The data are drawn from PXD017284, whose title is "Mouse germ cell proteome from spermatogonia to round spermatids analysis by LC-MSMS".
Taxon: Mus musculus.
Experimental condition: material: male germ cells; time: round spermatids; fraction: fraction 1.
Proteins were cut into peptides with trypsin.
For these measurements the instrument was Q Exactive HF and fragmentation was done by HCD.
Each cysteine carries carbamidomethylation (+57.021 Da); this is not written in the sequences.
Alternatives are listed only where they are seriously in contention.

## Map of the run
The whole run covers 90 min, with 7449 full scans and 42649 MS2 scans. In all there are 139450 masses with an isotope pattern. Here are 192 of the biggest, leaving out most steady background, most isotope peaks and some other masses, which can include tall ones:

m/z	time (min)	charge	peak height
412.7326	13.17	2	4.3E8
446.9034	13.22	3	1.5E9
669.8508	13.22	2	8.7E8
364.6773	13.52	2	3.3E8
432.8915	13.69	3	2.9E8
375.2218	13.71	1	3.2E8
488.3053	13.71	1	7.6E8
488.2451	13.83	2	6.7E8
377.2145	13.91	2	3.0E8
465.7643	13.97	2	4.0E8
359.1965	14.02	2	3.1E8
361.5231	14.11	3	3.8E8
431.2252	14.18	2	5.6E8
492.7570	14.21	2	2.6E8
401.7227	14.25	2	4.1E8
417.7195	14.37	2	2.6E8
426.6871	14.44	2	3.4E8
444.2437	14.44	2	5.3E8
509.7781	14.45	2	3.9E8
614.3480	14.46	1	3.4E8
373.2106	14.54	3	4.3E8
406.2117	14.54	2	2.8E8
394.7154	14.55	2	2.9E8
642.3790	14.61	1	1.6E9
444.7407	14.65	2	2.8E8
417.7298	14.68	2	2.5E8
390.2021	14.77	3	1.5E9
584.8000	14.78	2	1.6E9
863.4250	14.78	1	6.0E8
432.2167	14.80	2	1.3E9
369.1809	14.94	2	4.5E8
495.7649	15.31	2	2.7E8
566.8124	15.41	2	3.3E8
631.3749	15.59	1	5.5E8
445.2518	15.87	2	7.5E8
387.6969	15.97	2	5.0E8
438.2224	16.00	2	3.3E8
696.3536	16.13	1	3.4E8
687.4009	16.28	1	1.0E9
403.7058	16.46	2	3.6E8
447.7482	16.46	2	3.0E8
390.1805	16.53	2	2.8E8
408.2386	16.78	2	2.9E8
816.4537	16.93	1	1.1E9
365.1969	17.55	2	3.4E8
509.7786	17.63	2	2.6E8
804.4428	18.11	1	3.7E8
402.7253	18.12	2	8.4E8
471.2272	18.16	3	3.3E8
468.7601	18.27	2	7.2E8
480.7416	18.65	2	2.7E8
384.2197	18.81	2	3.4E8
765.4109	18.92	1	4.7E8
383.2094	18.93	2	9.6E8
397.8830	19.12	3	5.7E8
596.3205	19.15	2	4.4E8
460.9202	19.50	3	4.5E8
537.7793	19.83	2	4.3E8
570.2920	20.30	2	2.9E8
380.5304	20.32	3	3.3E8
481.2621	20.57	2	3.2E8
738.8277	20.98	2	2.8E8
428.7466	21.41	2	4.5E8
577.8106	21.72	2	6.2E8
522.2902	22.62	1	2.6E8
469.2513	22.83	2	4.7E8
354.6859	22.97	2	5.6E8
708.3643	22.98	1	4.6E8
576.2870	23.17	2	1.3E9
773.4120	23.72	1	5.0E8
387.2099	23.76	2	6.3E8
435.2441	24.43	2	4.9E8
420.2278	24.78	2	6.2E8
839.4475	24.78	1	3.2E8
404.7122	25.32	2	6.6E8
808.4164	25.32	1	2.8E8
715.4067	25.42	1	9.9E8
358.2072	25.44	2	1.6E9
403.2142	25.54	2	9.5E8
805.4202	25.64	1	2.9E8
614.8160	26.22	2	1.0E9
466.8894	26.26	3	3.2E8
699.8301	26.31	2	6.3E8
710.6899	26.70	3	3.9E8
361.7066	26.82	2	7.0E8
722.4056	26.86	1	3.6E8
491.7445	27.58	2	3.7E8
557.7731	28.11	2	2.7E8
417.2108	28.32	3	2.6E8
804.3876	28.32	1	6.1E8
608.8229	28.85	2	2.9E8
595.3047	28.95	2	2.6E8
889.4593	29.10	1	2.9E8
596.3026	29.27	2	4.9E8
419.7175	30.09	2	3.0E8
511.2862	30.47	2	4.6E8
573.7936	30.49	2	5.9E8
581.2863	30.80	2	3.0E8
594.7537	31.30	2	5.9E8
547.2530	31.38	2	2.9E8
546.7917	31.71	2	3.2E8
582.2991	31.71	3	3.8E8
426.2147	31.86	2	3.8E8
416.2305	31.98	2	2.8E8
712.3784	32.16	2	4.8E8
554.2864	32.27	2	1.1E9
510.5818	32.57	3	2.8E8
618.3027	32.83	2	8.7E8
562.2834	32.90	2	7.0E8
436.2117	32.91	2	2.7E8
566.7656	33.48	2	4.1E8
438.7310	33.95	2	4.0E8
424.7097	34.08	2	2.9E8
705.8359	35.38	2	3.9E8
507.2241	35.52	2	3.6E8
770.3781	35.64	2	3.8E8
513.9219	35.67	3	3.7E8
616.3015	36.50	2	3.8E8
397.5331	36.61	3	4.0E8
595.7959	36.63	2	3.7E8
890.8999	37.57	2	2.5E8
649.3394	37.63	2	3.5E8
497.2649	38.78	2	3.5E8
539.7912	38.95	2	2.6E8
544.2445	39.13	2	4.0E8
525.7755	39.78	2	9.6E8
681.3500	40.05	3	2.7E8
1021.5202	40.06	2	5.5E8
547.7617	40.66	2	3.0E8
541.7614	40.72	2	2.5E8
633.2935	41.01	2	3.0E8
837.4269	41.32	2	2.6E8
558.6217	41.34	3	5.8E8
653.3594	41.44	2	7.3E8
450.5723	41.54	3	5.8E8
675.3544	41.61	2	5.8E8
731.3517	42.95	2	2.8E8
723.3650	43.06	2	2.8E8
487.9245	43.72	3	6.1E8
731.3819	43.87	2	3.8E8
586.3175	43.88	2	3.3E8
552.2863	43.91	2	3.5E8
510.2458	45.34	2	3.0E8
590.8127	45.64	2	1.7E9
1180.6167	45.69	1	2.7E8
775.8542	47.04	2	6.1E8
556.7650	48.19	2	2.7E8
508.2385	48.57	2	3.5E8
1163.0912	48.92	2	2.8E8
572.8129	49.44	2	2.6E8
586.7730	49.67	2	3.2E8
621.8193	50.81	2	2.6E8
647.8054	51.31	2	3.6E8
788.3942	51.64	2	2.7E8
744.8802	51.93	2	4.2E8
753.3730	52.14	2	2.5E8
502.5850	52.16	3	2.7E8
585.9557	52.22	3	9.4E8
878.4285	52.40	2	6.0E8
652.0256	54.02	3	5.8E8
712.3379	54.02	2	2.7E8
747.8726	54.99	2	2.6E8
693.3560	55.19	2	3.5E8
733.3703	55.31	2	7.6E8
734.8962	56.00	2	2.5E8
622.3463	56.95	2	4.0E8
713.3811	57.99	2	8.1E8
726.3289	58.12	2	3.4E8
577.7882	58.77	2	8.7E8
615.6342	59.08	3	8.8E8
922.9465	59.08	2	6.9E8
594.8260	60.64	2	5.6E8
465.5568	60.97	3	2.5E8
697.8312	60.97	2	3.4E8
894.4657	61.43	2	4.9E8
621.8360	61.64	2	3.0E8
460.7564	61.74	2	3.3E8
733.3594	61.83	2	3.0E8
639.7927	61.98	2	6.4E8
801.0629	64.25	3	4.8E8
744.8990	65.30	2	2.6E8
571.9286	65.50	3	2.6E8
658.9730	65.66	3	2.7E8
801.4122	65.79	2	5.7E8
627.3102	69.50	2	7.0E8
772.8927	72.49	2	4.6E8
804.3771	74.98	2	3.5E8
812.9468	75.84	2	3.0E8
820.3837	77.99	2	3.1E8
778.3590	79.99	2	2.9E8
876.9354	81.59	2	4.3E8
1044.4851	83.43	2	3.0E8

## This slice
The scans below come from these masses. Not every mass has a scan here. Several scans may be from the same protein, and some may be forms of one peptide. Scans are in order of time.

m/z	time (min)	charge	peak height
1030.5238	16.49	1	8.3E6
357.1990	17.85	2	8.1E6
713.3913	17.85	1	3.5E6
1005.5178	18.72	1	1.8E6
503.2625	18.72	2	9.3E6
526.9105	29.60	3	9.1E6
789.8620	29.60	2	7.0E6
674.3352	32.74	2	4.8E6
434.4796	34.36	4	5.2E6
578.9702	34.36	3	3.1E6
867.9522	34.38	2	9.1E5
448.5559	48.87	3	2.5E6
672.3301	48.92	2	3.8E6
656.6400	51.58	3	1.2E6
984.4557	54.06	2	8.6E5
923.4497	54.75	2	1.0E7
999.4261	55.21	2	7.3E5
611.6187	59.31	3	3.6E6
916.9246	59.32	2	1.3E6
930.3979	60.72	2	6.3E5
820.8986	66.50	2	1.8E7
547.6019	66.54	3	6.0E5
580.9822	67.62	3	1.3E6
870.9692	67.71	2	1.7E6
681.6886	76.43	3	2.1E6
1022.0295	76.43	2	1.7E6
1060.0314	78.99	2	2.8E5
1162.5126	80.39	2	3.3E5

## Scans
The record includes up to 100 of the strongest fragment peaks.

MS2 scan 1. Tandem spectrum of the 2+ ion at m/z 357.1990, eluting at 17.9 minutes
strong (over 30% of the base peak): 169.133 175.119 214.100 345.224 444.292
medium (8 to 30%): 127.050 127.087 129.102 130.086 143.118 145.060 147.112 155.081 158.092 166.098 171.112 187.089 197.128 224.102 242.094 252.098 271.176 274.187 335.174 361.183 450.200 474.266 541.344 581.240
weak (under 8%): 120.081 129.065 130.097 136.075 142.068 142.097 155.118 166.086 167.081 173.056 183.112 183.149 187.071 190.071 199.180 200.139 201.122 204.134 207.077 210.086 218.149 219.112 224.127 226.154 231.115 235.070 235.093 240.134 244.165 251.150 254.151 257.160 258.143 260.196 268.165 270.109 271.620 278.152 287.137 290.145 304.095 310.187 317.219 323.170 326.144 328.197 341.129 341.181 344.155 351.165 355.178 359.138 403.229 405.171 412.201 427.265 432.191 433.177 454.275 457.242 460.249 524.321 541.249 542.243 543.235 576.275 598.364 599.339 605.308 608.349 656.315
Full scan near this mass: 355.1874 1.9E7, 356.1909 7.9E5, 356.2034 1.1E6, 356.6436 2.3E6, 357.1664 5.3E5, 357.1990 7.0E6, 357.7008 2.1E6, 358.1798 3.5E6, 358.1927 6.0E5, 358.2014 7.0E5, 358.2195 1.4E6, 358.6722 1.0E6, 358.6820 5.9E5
Peak identities: 175.119 [y1] | 274.187 [y2] | 345.224 [y3] | 444.292 [y4] | 541.344 [y5] | 271.176 [y5^2] | 598.364 [y6] | 173.056 [b2] | 270.109 [b3] | 158.092 [y1-NH3] | 257.160 [y2-NH3] | 328.197 [y3-NH3] | 427.265 [y4-NH3] | 524.321 [y5-NH3] | 252.098 [b3-H2O] | 351.165 [b4-H2O] | 145.060 [a2] | 127.087 [internal GP-CO] | 143.118 [internal VA-CO] | 155.081 [internal GP] | 169.133 [internal PV-CO] | 171.112 [internal VA] | 197.128 [internal PV] | 254.151 [internal GPV] | 268.165 [internal PVA]
Potential peptides:
1) DGPVAVR (firm, 99%)
From: MKIAA0225 protein (Nup205, Q6ZQG1)

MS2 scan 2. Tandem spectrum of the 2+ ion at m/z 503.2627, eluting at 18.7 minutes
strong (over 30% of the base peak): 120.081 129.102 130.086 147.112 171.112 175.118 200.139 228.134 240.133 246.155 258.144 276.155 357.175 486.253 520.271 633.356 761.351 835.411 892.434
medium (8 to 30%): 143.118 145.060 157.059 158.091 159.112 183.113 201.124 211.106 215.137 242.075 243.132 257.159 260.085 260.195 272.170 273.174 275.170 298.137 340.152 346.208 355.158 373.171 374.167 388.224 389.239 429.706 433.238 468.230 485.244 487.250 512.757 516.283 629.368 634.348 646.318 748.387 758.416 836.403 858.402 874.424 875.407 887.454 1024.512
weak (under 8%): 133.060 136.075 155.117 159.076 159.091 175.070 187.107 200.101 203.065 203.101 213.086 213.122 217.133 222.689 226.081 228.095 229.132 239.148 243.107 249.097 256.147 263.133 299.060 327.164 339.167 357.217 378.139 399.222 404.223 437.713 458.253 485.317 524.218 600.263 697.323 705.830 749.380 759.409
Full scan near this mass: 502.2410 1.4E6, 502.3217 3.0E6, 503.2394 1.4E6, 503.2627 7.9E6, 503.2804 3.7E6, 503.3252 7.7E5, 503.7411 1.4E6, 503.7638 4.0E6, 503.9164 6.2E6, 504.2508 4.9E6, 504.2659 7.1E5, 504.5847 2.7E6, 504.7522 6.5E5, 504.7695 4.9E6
Peak identities: 147.112 [y1] | 275.170 [y2] | 346.208 [y3] | 433.238 [y4] | 520.271 [y5] | 633.356 [y6] | 748.387 [y7] | 835.411 [y8] | 892.434 [y9] | 171.112 [b2] | 258.144 [b3] | 373.171 [b4] | 486.253 [b5] | 129.102 [y1-H2O] | 130.086 [y1-NH3] | 257.159 [y2-H2O] | 874.424 [y9-H2O] | 875.407 [y9-NH3] | 437.713 [y9-H2O^2] | 240.133 [b3-H2O] | 355.158 [b4-H2O] | 143.118 [a2] | 145.060 [internal GS] | 157.059 [internal SS-H2O] | 159.076 [internal SA] | 175.070 [internal SS] | 183.113 [internal LS-H2O] | 200.101 [internal AQ] | 201.124 [internal LS] | 203.065 [internal SD] | 242.075 [internal GSD-H2O] | 260.085 [internal GSD] | 374.167 [internal SSAQ]
Potential peptides:
1) LGSDLSSAQK (firm, 99%)
From: a variant or close relative of Golgin subfamily A member 3 (Golga3, P55937)
Likely also present: VSGNQHEELQNVR/3 at m/z 503.92, with 175.118 [y1] | 187.107 [b2] | 629.368 [y5] | 758.416 [y6] | 887.454 [y7] | 1024.512 [y8]

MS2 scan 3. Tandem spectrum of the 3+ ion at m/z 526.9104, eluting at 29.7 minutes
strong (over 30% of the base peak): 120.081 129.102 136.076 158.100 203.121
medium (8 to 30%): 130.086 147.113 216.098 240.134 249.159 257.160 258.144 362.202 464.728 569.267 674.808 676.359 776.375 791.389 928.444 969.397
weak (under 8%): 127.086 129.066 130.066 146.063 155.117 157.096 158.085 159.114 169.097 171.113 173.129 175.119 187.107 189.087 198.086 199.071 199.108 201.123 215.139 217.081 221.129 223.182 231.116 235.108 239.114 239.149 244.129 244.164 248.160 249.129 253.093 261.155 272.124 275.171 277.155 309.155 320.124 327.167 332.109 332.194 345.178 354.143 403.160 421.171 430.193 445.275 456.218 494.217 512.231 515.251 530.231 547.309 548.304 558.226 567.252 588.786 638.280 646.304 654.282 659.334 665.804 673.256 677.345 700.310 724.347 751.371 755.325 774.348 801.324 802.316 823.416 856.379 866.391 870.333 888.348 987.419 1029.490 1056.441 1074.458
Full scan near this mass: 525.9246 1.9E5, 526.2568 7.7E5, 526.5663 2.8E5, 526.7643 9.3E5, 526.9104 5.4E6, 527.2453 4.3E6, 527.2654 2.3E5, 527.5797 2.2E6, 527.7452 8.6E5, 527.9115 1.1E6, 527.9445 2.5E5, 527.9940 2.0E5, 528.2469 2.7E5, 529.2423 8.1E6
Peak identities: 147.113 [y1] | 275.171 [y2] | 362.202 [y3] | 548.304 [y5] | 676.359 [y6] | 791.389 [y7] | 928.444 [y8] | 464.728 [y8^2] | 1029.490 [y9] | 515.251 [y9^2] | 588.786 [y10^2] | 646.304 [y11^2] | 674.808 [y12^2] | 724.347 [y13^2] | 231.116 [b2] | 403.160 [b4] | 129.102 [y1-H2O] | 130.086 [y1-NH3] | 257.160 [y2-H2O] | 258.144 [y2-NH3] | 345.178 [y3-NH3] | 659.334 [y6-NH3] | 456.218 [y8-NH3^2] | 665.804 [y12-H2O^2] | 203.121 [a2] | 157.096 [internal VG] | 159.114 [internal SV-CO] | 169.097 [internal SV-H2O] | 187.107 [internal SV] | 198.086 [internal QS-H2O] | 216.098 [internal QS] | 239.114 [internal TH] | 253.093 [internal HD] | 272.124 [internal VGD] | 320.124 [internal GDF] | 354.143 [internal THD] | 421.171 [internal GDFT] | 430.193 [internal DQSV] | 120.081 [F immonium]
Potential peptides:
1) MVGDFTHDQSVSQK (firm, 99%)
From: MKIAA0225 protein (Nup205, Q6ZQG1)

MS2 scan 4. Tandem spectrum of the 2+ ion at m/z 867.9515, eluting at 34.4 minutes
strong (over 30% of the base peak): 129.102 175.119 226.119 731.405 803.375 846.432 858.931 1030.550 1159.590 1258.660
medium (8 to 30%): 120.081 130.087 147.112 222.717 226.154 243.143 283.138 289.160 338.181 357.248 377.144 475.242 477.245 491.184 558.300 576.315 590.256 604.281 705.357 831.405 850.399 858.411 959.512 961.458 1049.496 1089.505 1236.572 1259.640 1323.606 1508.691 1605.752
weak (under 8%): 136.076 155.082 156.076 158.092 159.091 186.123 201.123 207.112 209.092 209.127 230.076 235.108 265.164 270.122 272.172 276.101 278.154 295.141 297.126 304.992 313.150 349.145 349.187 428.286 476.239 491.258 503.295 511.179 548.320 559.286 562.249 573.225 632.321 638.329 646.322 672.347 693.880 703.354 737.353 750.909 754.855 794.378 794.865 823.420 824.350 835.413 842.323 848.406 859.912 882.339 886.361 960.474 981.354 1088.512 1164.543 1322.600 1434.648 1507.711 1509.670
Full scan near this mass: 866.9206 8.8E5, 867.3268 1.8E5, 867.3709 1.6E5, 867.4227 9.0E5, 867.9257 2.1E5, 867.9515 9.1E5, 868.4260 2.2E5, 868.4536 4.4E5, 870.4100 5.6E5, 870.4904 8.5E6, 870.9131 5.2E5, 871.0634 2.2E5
Peak identities: 175.119 [y1] | 503.295 [y4] | 731.405 [y6] | 846.432 [y7] | 959.512 [y8] | 1030.550 [y9] | 1159.590 [y10] | 1258.660 [y11] | 693.880 [y12^2] | 750.909 [y13^2] | 235.108 [b2] | 349.145 [b3] | 477.245 [b4] | 576.315 [b5] | 705.357 [b6] | 158.092 [y1-NH3] | 558.300 [b5-H2O] | 559.286 [b5-NH3] | 207.112 [a2] | 548.320 [a5] | 120.081 [F immonium]
Potential peptides:
1) FSNKVEAIDVEEAKR (firm, 99%)
From: DNA replication licensing factor MCM4 (Mcm4, P49717)

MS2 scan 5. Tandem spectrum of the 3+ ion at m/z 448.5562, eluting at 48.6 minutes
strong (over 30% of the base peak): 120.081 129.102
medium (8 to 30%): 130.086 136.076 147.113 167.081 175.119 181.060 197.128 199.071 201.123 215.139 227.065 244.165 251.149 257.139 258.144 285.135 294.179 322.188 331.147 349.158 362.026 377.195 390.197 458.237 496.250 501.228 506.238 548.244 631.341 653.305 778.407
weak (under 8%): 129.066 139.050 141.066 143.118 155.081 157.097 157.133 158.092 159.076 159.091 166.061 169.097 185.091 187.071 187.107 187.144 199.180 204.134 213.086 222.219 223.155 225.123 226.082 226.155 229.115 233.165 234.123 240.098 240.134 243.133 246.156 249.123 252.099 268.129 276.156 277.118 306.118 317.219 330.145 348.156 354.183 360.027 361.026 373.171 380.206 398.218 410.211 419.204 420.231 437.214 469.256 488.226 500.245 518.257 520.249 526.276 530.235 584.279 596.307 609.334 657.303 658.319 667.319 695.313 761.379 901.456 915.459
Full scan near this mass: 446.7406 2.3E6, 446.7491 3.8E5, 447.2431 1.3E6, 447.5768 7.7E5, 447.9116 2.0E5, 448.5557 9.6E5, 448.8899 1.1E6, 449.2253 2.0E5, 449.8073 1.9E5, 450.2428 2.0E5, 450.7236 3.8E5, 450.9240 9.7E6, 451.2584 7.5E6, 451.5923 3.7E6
Peak identities: 147.113 [y1] | 276.156 [y2] | 390.197 [y3] | 518.257 [y4] | 631.341 [y5] | 778.407 [y6] | 915.459 [y7] | 458.237 [y7^2] | 129.102 [y1-H2O] | 130.086 [y1-NH3] | 258.144 [y2-H2O] | 373.171 [y3-NH3] | 500.245 [y4-H2O] | 501.228 [y4-NH3] | 761.379 [y6-NH3] | 227.065 [b2-H2O] | 548.244 [b5-H2O] | 695.313 [b6-H2O] | 322.188 [internal AIH] | 398.218 [internal IHF] | 437.214 [internal DAIH] | 469.256 [internal AIHF] | 526.276 [internal HFLQ] | 120.081 [F immonium]
Potential peptides:
1) EDAIHFLQNEK (firm, 99%)
From: Golgin subfamily A member 3 (Golga3, P55937)

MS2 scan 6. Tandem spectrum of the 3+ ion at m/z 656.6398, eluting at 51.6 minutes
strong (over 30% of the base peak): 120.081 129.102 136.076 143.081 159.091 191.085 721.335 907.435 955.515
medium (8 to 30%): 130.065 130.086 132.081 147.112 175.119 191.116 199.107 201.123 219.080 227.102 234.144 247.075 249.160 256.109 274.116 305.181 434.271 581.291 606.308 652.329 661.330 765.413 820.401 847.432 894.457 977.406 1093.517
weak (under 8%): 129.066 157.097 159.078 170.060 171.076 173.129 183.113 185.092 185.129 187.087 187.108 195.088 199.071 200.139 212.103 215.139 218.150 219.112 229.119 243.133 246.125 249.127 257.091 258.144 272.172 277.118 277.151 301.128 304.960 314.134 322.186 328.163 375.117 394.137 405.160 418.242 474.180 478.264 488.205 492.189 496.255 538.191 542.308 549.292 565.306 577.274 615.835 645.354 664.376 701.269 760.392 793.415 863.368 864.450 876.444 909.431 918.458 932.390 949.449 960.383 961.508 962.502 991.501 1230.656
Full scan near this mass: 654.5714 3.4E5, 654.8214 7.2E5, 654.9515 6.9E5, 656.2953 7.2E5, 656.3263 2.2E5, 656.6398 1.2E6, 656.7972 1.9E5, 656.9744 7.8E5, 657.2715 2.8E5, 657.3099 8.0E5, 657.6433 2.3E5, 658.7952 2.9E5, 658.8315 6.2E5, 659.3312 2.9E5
Peak identities: 147.112 [y1] | 218.150 [y2] | 305.181 [y3] | 581.291 [y5] | 652.329 [y6] | 765.413 [y7] | 894.457 [y8] | 991.501 [y9] | 496.255 [y9^2] | 277.151 [b2] | 577.274 [b4] | 863.368 [b7] | 977.406 [b8] | 129.102 [y1-H2O] | 130.086 [y1-NH3] | 200.139 [y2-H2O] | 201.123 [y2-NH3] | 876.444 [y8-H2O] | 960.383 [b8-NH3] | 249.160 [a2] | 120.081 [F immonium] | 136.076 [Y immonium]
Potential peptides:
1) YLYHGN(deam)NNPELAFESAK (tentative, 50%)
2) YLYHGNN(deam)NPELAFESAK (tentative, 45%)
The peaks do not settle the modification site.
From: MKIAA0225 protein (Nup205, Q6ZQG1)

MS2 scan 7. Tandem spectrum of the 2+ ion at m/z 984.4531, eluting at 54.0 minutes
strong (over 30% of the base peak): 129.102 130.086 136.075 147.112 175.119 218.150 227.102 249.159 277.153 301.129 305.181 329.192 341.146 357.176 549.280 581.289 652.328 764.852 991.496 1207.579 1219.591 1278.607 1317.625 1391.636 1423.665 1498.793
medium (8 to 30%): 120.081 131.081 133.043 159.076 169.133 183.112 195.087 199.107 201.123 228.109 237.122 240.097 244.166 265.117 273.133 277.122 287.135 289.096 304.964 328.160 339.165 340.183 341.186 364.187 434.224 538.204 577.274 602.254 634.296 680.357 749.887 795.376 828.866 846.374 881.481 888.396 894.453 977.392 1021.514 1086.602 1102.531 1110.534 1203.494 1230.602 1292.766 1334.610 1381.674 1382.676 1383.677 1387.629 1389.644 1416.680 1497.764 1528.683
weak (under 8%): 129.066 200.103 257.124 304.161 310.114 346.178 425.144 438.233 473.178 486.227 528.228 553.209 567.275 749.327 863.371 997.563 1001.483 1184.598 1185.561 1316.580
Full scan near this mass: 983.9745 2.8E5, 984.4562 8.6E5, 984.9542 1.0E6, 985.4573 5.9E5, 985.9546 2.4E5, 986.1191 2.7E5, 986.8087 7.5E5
Peak identities: 147.112 [y1] | 218.150 [y2] | 305.181 [y3] | 434.224 [y4] | 581.289 [y5] | 652.328 [y6] | 894.453 [y8] | 991.496 [y9] | 1219.591 [y11] | 1334.610 [y12] | 1391.636 [y13] | 1528.683 [y14] | 764.852 [y14^2] | 846.374 [y15^2] | 277.153 [b2] | 577.274 [b4] | 634.296 [b5] | 749.327 [b6] | 863.371 [b7] | 977.392 [b8] | 1203.494 [b10] | 602.254 [b10^2] | 1316.580 [b11] | 1387.629 [b12] | 129.102 [y1-H2O] | 130.086 [y1-NH3] | 201.123 [y2-NH3] | 249.159 [a2] | 549.280 [a4] | 310.114 [internal HGN(deam)] | 340.183 [internal PEL] | 341.146 [internal NPE] | 473.178 [internal YHGN(deam)] | 120.081 [F immonium] | 136.075 [Y immonium]
Potential peptides:
1) YLYHGN(deam)NNPELAFESAK (firm, 98%)
From: MKIAA0225 protein (Nup205, Q6ZQG1)

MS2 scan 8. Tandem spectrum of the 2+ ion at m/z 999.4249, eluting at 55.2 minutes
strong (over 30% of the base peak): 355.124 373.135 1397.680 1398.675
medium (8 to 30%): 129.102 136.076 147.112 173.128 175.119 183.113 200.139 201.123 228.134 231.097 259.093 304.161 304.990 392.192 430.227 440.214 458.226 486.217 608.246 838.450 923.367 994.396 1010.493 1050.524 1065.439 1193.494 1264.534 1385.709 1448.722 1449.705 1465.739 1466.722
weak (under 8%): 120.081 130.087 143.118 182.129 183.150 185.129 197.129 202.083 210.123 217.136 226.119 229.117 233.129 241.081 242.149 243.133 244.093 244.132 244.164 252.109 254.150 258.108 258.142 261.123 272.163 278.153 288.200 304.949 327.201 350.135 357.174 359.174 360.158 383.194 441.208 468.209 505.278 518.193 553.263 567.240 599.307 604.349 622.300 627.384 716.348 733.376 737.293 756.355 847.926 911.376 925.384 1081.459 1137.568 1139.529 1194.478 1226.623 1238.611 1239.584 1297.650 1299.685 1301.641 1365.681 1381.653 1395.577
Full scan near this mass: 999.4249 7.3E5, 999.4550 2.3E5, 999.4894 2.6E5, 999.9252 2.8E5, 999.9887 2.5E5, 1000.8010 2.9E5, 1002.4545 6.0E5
Peak identities: 175.119 [y1] | 304.161 [y2] | 608.246 [y5] | 737.293 [y6] | 923.367 [y7] | 994.396 [y8] | 1065.439 [y9] | 1193.494 [y10] | 1264.534 [y11] | 1395.577 [y12] | 272.163 [b3] | 254.150 [b3-H2O] | 383.194 [b4-H2O] | 143.118 [a2] | 244.164 [a3]
Potential peptides:
1) GLTESNMAQAAWESGCER picked at isotope +1 (firm, 98%)
From: General transcription factor 3C polypeptide 1 (Gtf3c1, Q8K284)

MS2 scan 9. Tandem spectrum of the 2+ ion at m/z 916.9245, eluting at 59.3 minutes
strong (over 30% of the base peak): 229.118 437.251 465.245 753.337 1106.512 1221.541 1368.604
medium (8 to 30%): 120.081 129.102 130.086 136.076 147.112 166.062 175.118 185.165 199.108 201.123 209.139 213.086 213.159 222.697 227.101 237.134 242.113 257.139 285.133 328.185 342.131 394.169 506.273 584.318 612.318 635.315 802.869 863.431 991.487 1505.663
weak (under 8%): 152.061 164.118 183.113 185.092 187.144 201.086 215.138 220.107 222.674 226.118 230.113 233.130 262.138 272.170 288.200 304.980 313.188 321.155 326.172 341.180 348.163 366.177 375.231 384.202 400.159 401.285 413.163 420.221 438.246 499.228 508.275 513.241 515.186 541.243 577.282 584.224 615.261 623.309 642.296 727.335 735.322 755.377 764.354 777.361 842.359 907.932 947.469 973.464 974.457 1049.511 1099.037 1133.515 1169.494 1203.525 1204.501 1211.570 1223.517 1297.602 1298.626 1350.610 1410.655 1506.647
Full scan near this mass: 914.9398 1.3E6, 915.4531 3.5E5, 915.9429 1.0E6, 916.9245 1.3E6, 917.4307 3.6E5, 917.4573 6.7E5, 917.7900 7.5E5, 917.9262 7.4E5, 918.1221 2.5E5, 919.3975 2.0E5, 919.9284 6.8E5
Peak identities: 175.118 [y1] | 288.200 [y2] | 375.231 [y3] | 506.273 [y4] | 635.315 [y5] | 764.354 [y6] | 863.431 [y7] | 991.487 [y8] | 1106.512 [y9] | 1221.541 [y10] | 1368.604 [y11] | 1505.663 [y12] | 753.337 [y12^2] | 802.869 [y13^2] | 229.118 [b2] | 328.185 [b3] | 465.245 [b4] | 612.318 [b5] | 727.335 [b6] | 842.359 [b7] | 973.464 [y8-H2O] | 974.457 [y8-NH3] | 1203.525 [y10-H2O] | 1204.501 [y10-NH3] | 1350.610 [y11-H2O] | 201.123 [a2] | 437.251 [a4] | 584.318 [a5] | 907.932 [prec-H2O^2] | 209.139 [internal VH-CO] | 237.134 [internal VH] | 257.139 [internal HF-CO] | 285.133 [internal HF] | 348.163 [internal EVH-H2O] | 366.177 [internal EVH] | 384.202 [internal VHF] | 400.159 [internal HFN(deam)] | 499.228 [internal VHFN(deam)] | 513.241 [internal EVHF] | 515.186 [internal HFN(deam)D] | 120.081 [F immonium]
Potential peptides:
1) VEVHFN(deam)DQVEEMSIR (firm, 99%)
From: Tubulin-specific chaperone cofactor E-like protein (Tbcel, Q8C5W3)

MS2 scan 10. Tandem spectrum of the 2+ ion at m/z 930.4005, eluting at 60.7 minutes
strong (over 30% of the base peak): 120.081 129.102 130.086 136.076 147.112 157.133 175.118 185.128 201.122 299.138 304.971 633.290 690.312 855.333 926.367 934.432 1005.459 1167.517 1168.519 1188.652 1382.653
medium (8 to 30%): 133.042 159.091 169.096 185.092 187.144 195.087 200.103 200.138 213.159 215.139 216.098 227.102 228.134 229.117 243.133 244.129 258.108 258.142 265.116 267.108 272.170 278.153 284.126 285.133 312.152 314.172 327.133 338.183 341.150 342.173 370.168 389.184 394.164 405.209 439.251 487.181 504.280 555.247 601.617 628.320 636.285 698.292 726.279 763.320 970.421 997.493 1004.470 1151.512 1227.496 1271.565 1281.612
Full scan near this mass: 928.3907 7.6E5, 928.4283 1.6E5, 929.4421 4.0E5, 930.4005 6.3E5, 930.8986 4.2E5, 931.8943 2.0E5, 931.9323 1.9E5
Peak identities: 147.112 [y1] | 278.153 [y2] | 633.290 [y5] | 690.312 [y6] | 934.432 [y8] | 1005.459 [y9] | 1271.565 [y11] | 636.285 [y11^2] | 327.133 [b2] | 726.279 [b5] | 855.333 [b6] | 926.367 [b7] | 1227.496 [b10] | 129.102 [y1-H2O] | 130.086 [y1-NH3] | 389.184 [y3-H2O] | 299.138 [a2] | 698.292 [a5] | 169.096 [internal AP] | 227.102 [internal PE] | 267.108 [internal HE] | 487.181 [internal PEEM] | 120.081 [F immonium] | 136.076 [Y immonium]
Potential peptides:
1) YYFDHEAPFGPEEMK (firm, 99%)
From: Tubulin-specific chaperone cofactor E-like protein (Tbcel, Q8C5W3)

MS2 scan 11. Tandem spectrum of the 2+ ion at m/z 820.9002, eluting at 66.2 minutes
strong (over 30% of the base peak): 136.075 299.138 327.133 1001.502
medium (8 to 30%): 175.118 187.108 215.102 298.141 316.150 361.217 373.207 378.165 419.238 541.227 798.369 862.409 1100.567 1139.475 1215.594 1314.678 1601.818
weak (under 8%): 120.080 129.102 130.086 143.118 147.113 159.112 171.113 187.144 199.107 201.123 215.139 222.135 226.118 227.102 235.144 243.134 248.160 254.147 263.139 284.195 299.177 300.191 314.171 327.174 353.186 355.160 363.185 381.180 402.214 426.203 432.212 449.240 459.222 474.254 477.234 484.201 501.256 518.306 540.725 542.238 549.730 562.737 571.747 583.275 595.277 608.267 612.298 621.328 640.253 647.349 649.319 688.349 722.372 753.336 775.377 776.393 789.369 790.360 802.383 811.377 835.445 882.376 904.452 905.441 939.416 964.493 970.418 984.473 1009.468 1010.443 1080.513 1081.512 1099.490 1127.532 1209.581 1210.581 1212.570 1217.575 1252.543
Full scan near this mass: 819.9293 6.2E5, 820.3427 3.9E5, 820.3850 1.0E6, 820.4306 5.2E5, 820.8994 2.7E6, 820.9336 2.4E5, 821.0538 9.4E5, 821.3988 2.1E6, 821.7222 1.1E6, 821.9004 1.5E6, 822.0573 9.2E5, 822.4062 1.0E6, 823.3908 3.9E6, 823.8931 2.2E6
Peak identities: 175.118 [y1] | 419.238 [y3] | 518.306 [y4] | 647.349 [y5] | 776.393 [y6] | 904.452 [y7] | 1001.502 [y8] | 501.256 [y8^2] | 1100.567 [y9] | 1215.594 [y10] | 1314.678 [y11] | 327.133 [b2] | 426.203 [b3] | 541.227 [b4] | 402.214 [y3-NH3] | 984.473 [y8-NH3] | 649.319 [y11-NH3^2] | 299.138 [a2] | 187.108 [internal VD-CO] | 215.102 [internal VD] | 226.118 [internal PQ] | 235.144 [internal YV-CO] | 263.139 [internal YV] | 314.171 [internal VDV] | 355.160 [internal PQE] | 378.165 [internal YVD] | 477.234 [internal YVDV] | 484.201 [internal PQEE] | 583.275 [internal PQEEV] | 120.080 [F immonium] | 136.075 [Y immonium]
Potential peptides:
1) YYVDVPQEEVPFR (firm, 99%)
From: Tubulin-specific chaperone cofactor E-like protein (Tbcel, Q8C5W3)
Likely also present: DLCGGHLEGAEIGSTEITFTPEK/3 at m/z 821.05, with 147.113 [y1] | 373.207 [y3] | 474.254 [y4] | 640.253 [b6] | 722.372 [y6] | 753.336 [b7] | 882.376 [b8] | 964.493 [y8] | 1139.475 [b11]

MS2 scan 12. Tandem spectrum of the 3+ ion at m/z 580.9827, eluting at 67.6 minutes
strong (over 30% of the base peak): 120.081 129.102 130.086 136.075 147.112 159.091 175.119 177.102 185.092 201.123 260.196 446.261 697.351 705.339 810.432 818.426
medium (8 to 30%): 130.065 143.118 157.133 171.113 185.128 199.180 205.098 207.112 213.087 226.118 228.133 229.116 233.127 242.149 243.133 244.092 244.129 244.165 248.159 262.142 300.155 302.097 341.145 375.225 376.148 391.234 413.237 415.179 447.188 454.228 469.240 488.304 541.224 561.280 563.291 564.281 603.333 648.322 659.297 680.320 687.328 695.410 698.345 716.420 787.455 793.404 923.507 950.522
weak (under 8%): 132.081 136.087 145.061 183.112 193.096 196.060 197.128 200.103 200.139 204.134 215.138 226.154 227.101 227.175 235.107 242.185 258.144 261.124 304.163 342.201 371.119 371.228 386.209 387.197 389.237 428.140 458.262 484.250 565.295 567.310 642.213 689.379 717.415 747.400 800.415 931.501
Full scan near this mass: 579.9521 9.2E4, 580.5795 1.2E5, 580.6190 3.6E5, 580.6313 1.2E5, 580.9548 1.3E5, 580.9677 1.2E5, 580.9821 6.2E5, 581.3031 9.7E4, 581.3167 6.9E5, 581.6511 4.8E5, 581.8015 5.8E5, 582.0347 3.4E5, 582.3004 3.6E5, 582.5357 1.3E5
Peak identities: 147.112 [y1] | 260.196 [y2] | 389.237 [y3] | 446.261 [y4] | 561.280 [y5] | 648.322 [y6] | 705.339 [y7] | 818.426 [y8] | 931.501 [y9] | 229.116 [b2] | 697.351 [b6] | 810.432 [b7] | 923.507 [b8] | 129.102 [y1-H2O] | 130.086 [y1-NH3] | 242.185 [y2-H2O] | 371.228 [y3-H2O] | 687.328 [y7-H2O] | 800.415 [y8-H2O] | 565.295 [b5-H2O] | 680.320 [b6-NH3] | 793.404 [b7-NH3] | 201.123 [a2] | 258.144 [internal LGS] | 300.155 [internal GEL] | 302.097 [internal N(deam)GE] | 341.145 [internal PEN] | 415.179 [internal N(deam)GEL] | 454.228 [internal PENL] | 469.240 [internal KPEN] | 567.310 [internal PENLL]
Potential peptides:
1) DIKPENLLLGSN(deam)GELK (firm, 99%)
From: Aurora kinase A (Aurka, P97477)

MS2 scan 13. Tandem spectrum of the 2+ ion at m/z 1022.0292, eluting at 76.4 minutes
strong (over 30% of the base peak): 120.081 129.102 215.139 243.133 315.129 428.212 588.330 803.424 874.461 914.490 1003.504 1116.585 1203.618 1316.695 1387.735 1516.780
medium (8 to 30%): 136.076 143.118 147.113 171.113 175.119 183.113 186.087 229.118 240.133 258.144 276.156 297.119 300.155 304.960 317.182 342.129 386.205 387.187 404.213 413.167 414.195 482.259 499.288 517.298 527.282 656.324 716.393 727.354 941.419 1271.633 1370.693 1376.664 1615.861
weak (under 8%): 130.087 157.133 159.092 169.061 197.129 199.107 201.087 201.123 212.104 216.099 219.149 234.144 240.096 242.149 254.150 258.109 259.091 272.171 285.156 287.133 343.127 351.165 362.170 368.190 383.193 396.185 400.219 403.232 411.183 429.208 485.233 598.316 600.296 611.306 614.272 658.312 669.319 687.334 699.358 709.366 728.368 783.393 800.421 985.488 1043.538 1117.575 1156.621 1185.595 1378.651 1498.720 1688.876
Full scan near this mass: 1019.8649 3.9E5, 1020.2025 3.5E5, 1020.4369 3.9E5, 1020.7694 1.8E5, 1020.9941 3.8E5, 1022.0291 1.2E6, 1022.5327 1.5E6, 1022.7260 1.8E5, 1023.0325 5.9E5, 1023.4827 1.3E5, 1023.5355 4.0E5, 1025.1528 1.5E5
Peak identities: 147.113 [y1] | 276.156 [y2] | 404.213 [y3] | 517.298 [y4] | 588.330 [y5] | 716.393 [y6] | 803.424 [y7] | 874.461 [y8] | 1003.504 [y9] | 1116.585 [y10] | 1203.618 [y11] | 1316.695 [y12] | 1387.735 [y13] | 1516.780 [y14] | 1615.861 [y15] | 243.133 [b2] | 300.155 [b3] | 428.212 [b4] | 527.282 [b5] | 656.324 [b6] | 727.354 [b7] | 129.102 [y1-H2O] | 130.087 [y1-NH3] | 258.144 [y2-H2O] | 386.205 [y3-H2O] | 387.187 [y3-NH3] | 499.288 [y4-H2O] | 985.488 [y9-H2O] | 411.183 [b4-NH3] | 215.139 [a2] | 400.219 [a4] | 183.113 [internal LS-H2O] | 186.087 [internal GQ] | 201.087 [internal EA] | 201.123 [internal LS] | 216.099 [internal SQ] | 229.118 [internal VE] | 240.096 [internal QE-H2O] | 242.149 [internal LQ] | 258.109 [internal QE] | 285.156 [internal GQV] | 287.133 [internal ASQ] | 297.119 [internal EGQ-H2O] | 315.129 [internal EGQ] | 414.195 [internal EGQV]
Potential peptides:
1) LEGQVEALSLEASQALQEK (firm, 99%)
From: Golgin subfamily A member 3 (Golga3, P55937)

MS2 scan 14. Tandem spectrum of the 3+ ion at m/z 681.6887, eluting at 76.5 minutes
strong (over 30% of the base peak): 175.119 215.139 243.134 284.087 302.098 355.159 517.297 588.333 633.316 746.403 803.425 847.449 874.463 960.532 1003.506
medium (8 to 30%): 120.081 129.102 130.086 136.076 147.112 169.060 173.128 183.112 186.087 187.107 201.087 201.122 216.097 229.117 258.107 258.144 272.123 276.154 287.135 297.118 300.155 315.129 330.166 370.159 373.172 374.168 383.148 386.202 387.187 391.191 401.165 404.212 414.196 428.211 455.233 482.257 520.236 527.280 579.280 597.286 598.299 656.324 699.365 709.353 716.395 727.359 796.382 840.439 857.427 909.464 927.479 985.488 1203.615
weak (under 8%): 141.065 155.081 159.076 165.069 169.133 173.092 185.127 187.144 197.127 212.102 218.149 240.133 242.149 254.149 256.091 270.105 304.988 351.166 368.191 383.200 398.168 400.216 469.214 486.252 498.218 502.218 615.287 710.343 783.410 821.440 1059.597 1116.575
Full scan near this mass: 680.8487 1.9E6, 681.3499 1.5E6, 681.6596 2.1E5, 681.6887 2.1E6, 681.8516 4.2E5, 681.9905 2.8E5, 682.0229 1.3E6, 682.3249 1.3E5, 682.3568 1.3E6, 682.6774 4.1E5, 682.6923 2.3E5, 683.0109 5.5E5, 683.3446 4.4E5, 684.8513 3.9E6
Same neutral mass as scan 13, at another charge and at about the same time. Recurring here: that scan's y4, y5, y6, y7, y8, y9, y10 and y11.
Peak identities: 147.112 [y1] | 276.154 [y2] | 404.212 [y3] | 517.297 [y4] | 588.333 [y5] | 716.395 [y6] | 803.425 [y7] | 874.463 [y8] | 1003.506 [y9] | 1116.575 [y10] | 1203.615 [y11] | 243.134 [b2] | 300.155 [b3] | 428.211 [b4] | 527.280 [b5] | 656.324 [b6] | 727.359 [b7] | 840.439 [b8] | 927.479 [b9] | 129.102 [y1-H2O] | 130.086 [y1-NH3] | 258.144 [y2-H2O] | 386.202 [y3-H2O] | 387.187 [y3-NH3] | 699.365 [y6-NH3] | 857.427 [y8-NH3] | 985.488 [y9-H2O] | 709.353 [b7-H2O] | 710.343 [b7-NH3] | 909.464 [b9-H2O] | 215.139 [a2] | 400.216 [a4] | 287.135 [internal ASQ] | 297.118 [internal EGQ-H2O] | 315.129 [internal EGQ] | 330.166 [internal SLE] | 414.196 [internal EGQV]
Potential peptides:
1) LEGQVEALSLEASQALQEK (firm, 99%)
From: Golgin subfamily A member 3 (Golga3, P55937)
Likely also present: EGDVLTLLESER/2 at m/z 680.85, with 175.119 [y1] | 302.098 [b3] | 391.191 [y3] | 401.165 [b4] | 520.236 [y4] | 633.316 [y5] | 746.403 [y6] | 847.449 [y7] | 960.532 [y8] | 1059.597 [y9]

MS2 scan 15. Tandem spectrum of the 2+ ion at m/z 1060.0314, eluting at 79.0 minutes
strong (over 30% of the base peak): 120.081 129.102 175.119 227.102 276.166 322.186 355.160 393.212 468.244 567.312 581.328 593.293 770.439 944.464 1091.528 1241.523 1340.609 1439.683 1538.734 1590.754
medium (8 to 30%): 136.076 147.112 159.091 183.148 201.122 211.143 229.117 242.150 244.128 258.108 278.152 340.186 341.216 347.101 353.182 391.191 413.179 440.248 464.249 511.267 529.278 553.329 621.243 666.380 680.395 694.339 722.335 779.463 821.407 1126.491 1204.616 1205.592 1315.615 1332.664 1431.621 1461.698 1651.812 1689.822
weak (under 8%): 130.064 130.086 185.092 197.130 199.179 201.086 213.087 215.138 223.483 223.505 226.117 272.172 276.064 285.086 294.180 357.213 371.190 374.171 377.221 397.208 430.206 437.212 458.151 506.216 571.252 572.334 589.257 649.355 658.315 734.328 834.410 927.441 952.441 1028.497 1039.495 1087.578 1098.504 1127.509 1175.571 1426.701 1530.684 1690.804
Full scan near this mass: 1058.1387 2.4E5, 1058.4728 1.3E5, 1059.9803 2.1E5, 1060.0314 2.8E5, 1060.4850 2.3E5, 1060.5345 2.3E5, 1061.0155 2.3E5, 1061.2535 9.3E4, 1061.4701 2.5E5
Peak identities: 147.112 [y1] | 278.152 [y2] | 377.221 [y3] | 593.293 [y5] | 722.335 [y6] | 821.407 [y7] | 952.441 [y8] | 1126.491 [y10] | 1241.523 [y11] | 1340.609 [y12] | 1439.683 [y13] | 1538.734 [y14] | 1651.812 [y15] | 211.143 [b2] | 340.186 [b3] | 468.244 [b4] | 581.328 [b5] | 680.395 [b6] | 779.463 [b7] | 129.102 [y1-H2O] | 130.086 [y1-NH3] | 183.148 [a2] | 440.248 [a4] | 553.329 [a5] | 341.216 [internal QIV] | 353.182 [internal EQI-H2O] | 355.160 [internal PEQ] | 371.190 [internal EQI] | 567.312 [internal PEQIV] | 666.380 [internal PEQIVV]
Potential peptides:
1) IPEQIVVVDSSMVESEVMK (firm, 99%)
From: General transcription factor 3C polypeptide 1 (Gtf3c1, Q8K284)

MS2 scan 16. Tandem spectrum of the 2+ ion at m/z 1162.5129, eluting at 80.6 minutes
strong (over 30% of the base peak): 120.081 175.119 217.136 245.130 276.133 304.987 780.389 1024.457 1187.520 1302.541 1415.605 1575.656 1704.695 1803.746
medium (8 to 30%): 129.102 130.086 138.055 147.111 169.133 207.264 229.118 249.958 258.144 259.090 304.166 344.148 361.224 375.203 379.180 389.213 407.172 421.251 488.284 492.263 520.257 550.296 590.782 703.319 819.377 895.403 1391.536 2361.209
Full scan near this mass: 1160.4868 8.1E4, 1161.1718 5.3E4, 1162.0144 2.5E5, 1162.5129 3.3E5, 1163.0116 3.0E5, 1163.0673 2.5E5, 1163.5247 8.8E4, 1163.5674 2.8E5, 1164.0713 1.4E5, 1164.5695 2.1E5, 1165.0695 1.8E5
Peak identities: 175.119 [y1] | 421.251 [y3] | 550.296 [y4] | 780.389 [y6] | 895.403 [y7] | 1024.457 [y8] | 1187.520 [y9] | 1302.541 [y10] | 1415.605 [y11] | 1575.656 [y12] | 1704.695 [y13] | 1803.746 [y14] | 245.130 [b2] | 520.257 [b5] | 217.136 [a2] | 492.263 [a5] | 229.118 [internal VE] | 259.090 [internal EE] | 276.133 [internal AGF] | 304.166 [internal GFV] | 375.203 [internal AGFV] | 407.172 [internal MAGF] | 120.081 [F immonium]
Potential peptides:
1) LMAGFVECLDYEDTEEFVR picked at isotope +1 (firm, 99%)
From: MKIAA0225 protein (Nup205, Q6ZQG1)

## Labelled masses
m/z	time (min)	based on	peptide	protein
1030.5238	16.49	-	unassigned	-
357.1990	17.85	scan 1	DGPVAVR	Nup205
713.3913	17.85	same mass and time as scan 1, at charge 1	DGPVAVR	Nup205
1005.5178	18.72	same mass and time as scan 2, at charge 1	LGSDLSSAQK	a variant or close relative of Golga3
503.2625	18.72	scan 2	LGSDLSSAQK	a variant or close relative of Golga3
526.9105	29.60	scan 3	MVGDFTHDQSVSQK	Nup205
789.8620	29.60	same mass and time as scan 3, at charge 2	MVGDFTHDQSVSQK	Nup205
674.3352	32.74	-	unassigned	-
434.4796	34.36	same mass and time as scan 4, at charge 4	FSNKVEAIDVEEAKR	Mcm4
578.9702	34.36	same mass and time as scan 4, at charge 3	FSNKVEAIDVEEAKR	Mcm4
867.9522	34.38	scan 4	FSNKVEAIDVEEAKR	Mcm4
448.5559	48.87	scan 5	EDAIHFLQNEK	Golga3
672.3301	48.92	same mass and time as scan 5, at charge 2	EDAIHFLQNEK	Golga3
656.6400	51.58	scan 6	YLYHGN(deam)NNPELAFESAK (site uncertain)	Nup205
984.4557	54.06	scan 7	YLYHGN(deam)NNPELAFESAK	Nup205
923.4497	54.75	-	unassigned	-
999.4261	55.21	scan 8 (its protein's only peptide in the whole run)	GLTESNMAQAAWESGCER picked at isotope +1	Gtf3c1 (rests on one peptide)
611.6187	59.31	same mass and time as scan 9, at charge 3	VEVHFN(deam)DQVEEMSIR	Tbcel
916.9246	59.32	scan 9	VEVHFN(deam)DQVEEMSIR	Tbcel
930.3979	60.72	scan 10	YYFDHEAPFGPEEMK	Tbcel
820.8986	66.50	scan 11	YYVDVPQEEVPFR	Tbcel
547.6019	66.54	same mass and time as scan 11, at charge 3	YYVDVPQEEVPFR	Tbcel
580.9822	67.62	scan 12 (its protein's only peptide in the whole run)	DIKPENLLLGSN(deam)GELK	Aurka (rests on one peptide)
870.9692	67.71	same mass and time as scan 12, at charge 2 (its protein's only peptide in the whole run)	DIKPENLLLGSN(deam)GELK	Aurka (rests on one peptide)
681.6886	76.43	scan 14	LEGQVEALSLEASQALQEK	Golga3
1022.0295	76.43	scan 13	LEGQVEALSLEASQALQEK	Golga3
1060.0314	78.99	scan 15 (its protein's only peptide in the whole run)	IPEQIVVVDSSMVESEVMK	Gtf3c1 (rests on one peptide)
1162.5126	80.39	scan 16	LMAGFVECLDYEDTEEFVR picked at isotope +1	Nup205

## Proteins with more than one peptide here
- Scans 1, 3, 6, 7 and 16: 4 peptides of MKIAA0225 protein (Nup205, Q6ZQG1). These scans cover residues 961-977, 992-1024 and 1107-1113 of its 2067 residues.
- Scans 2, 5, 13 and 14: 3 peptides of Golgin subfamily A member 3 (Golga3, P55937) or of its close relatives.
- Scans 8 and 15: 2 peptides of General transcription factor 3C polypeptide 1 (Gtf3c1, Q8K284). These scans cover residues 1580-1598 and 1949-1966 of its 2101 residues.
- Scans 9, 10 and 11: 3 peptides of Tubulin-specific chaperone cofactor E-like protein (Tbcel, Q8C5W3). These scans cover residues 307-319, 346-360 and 386-400 of its 424 residues.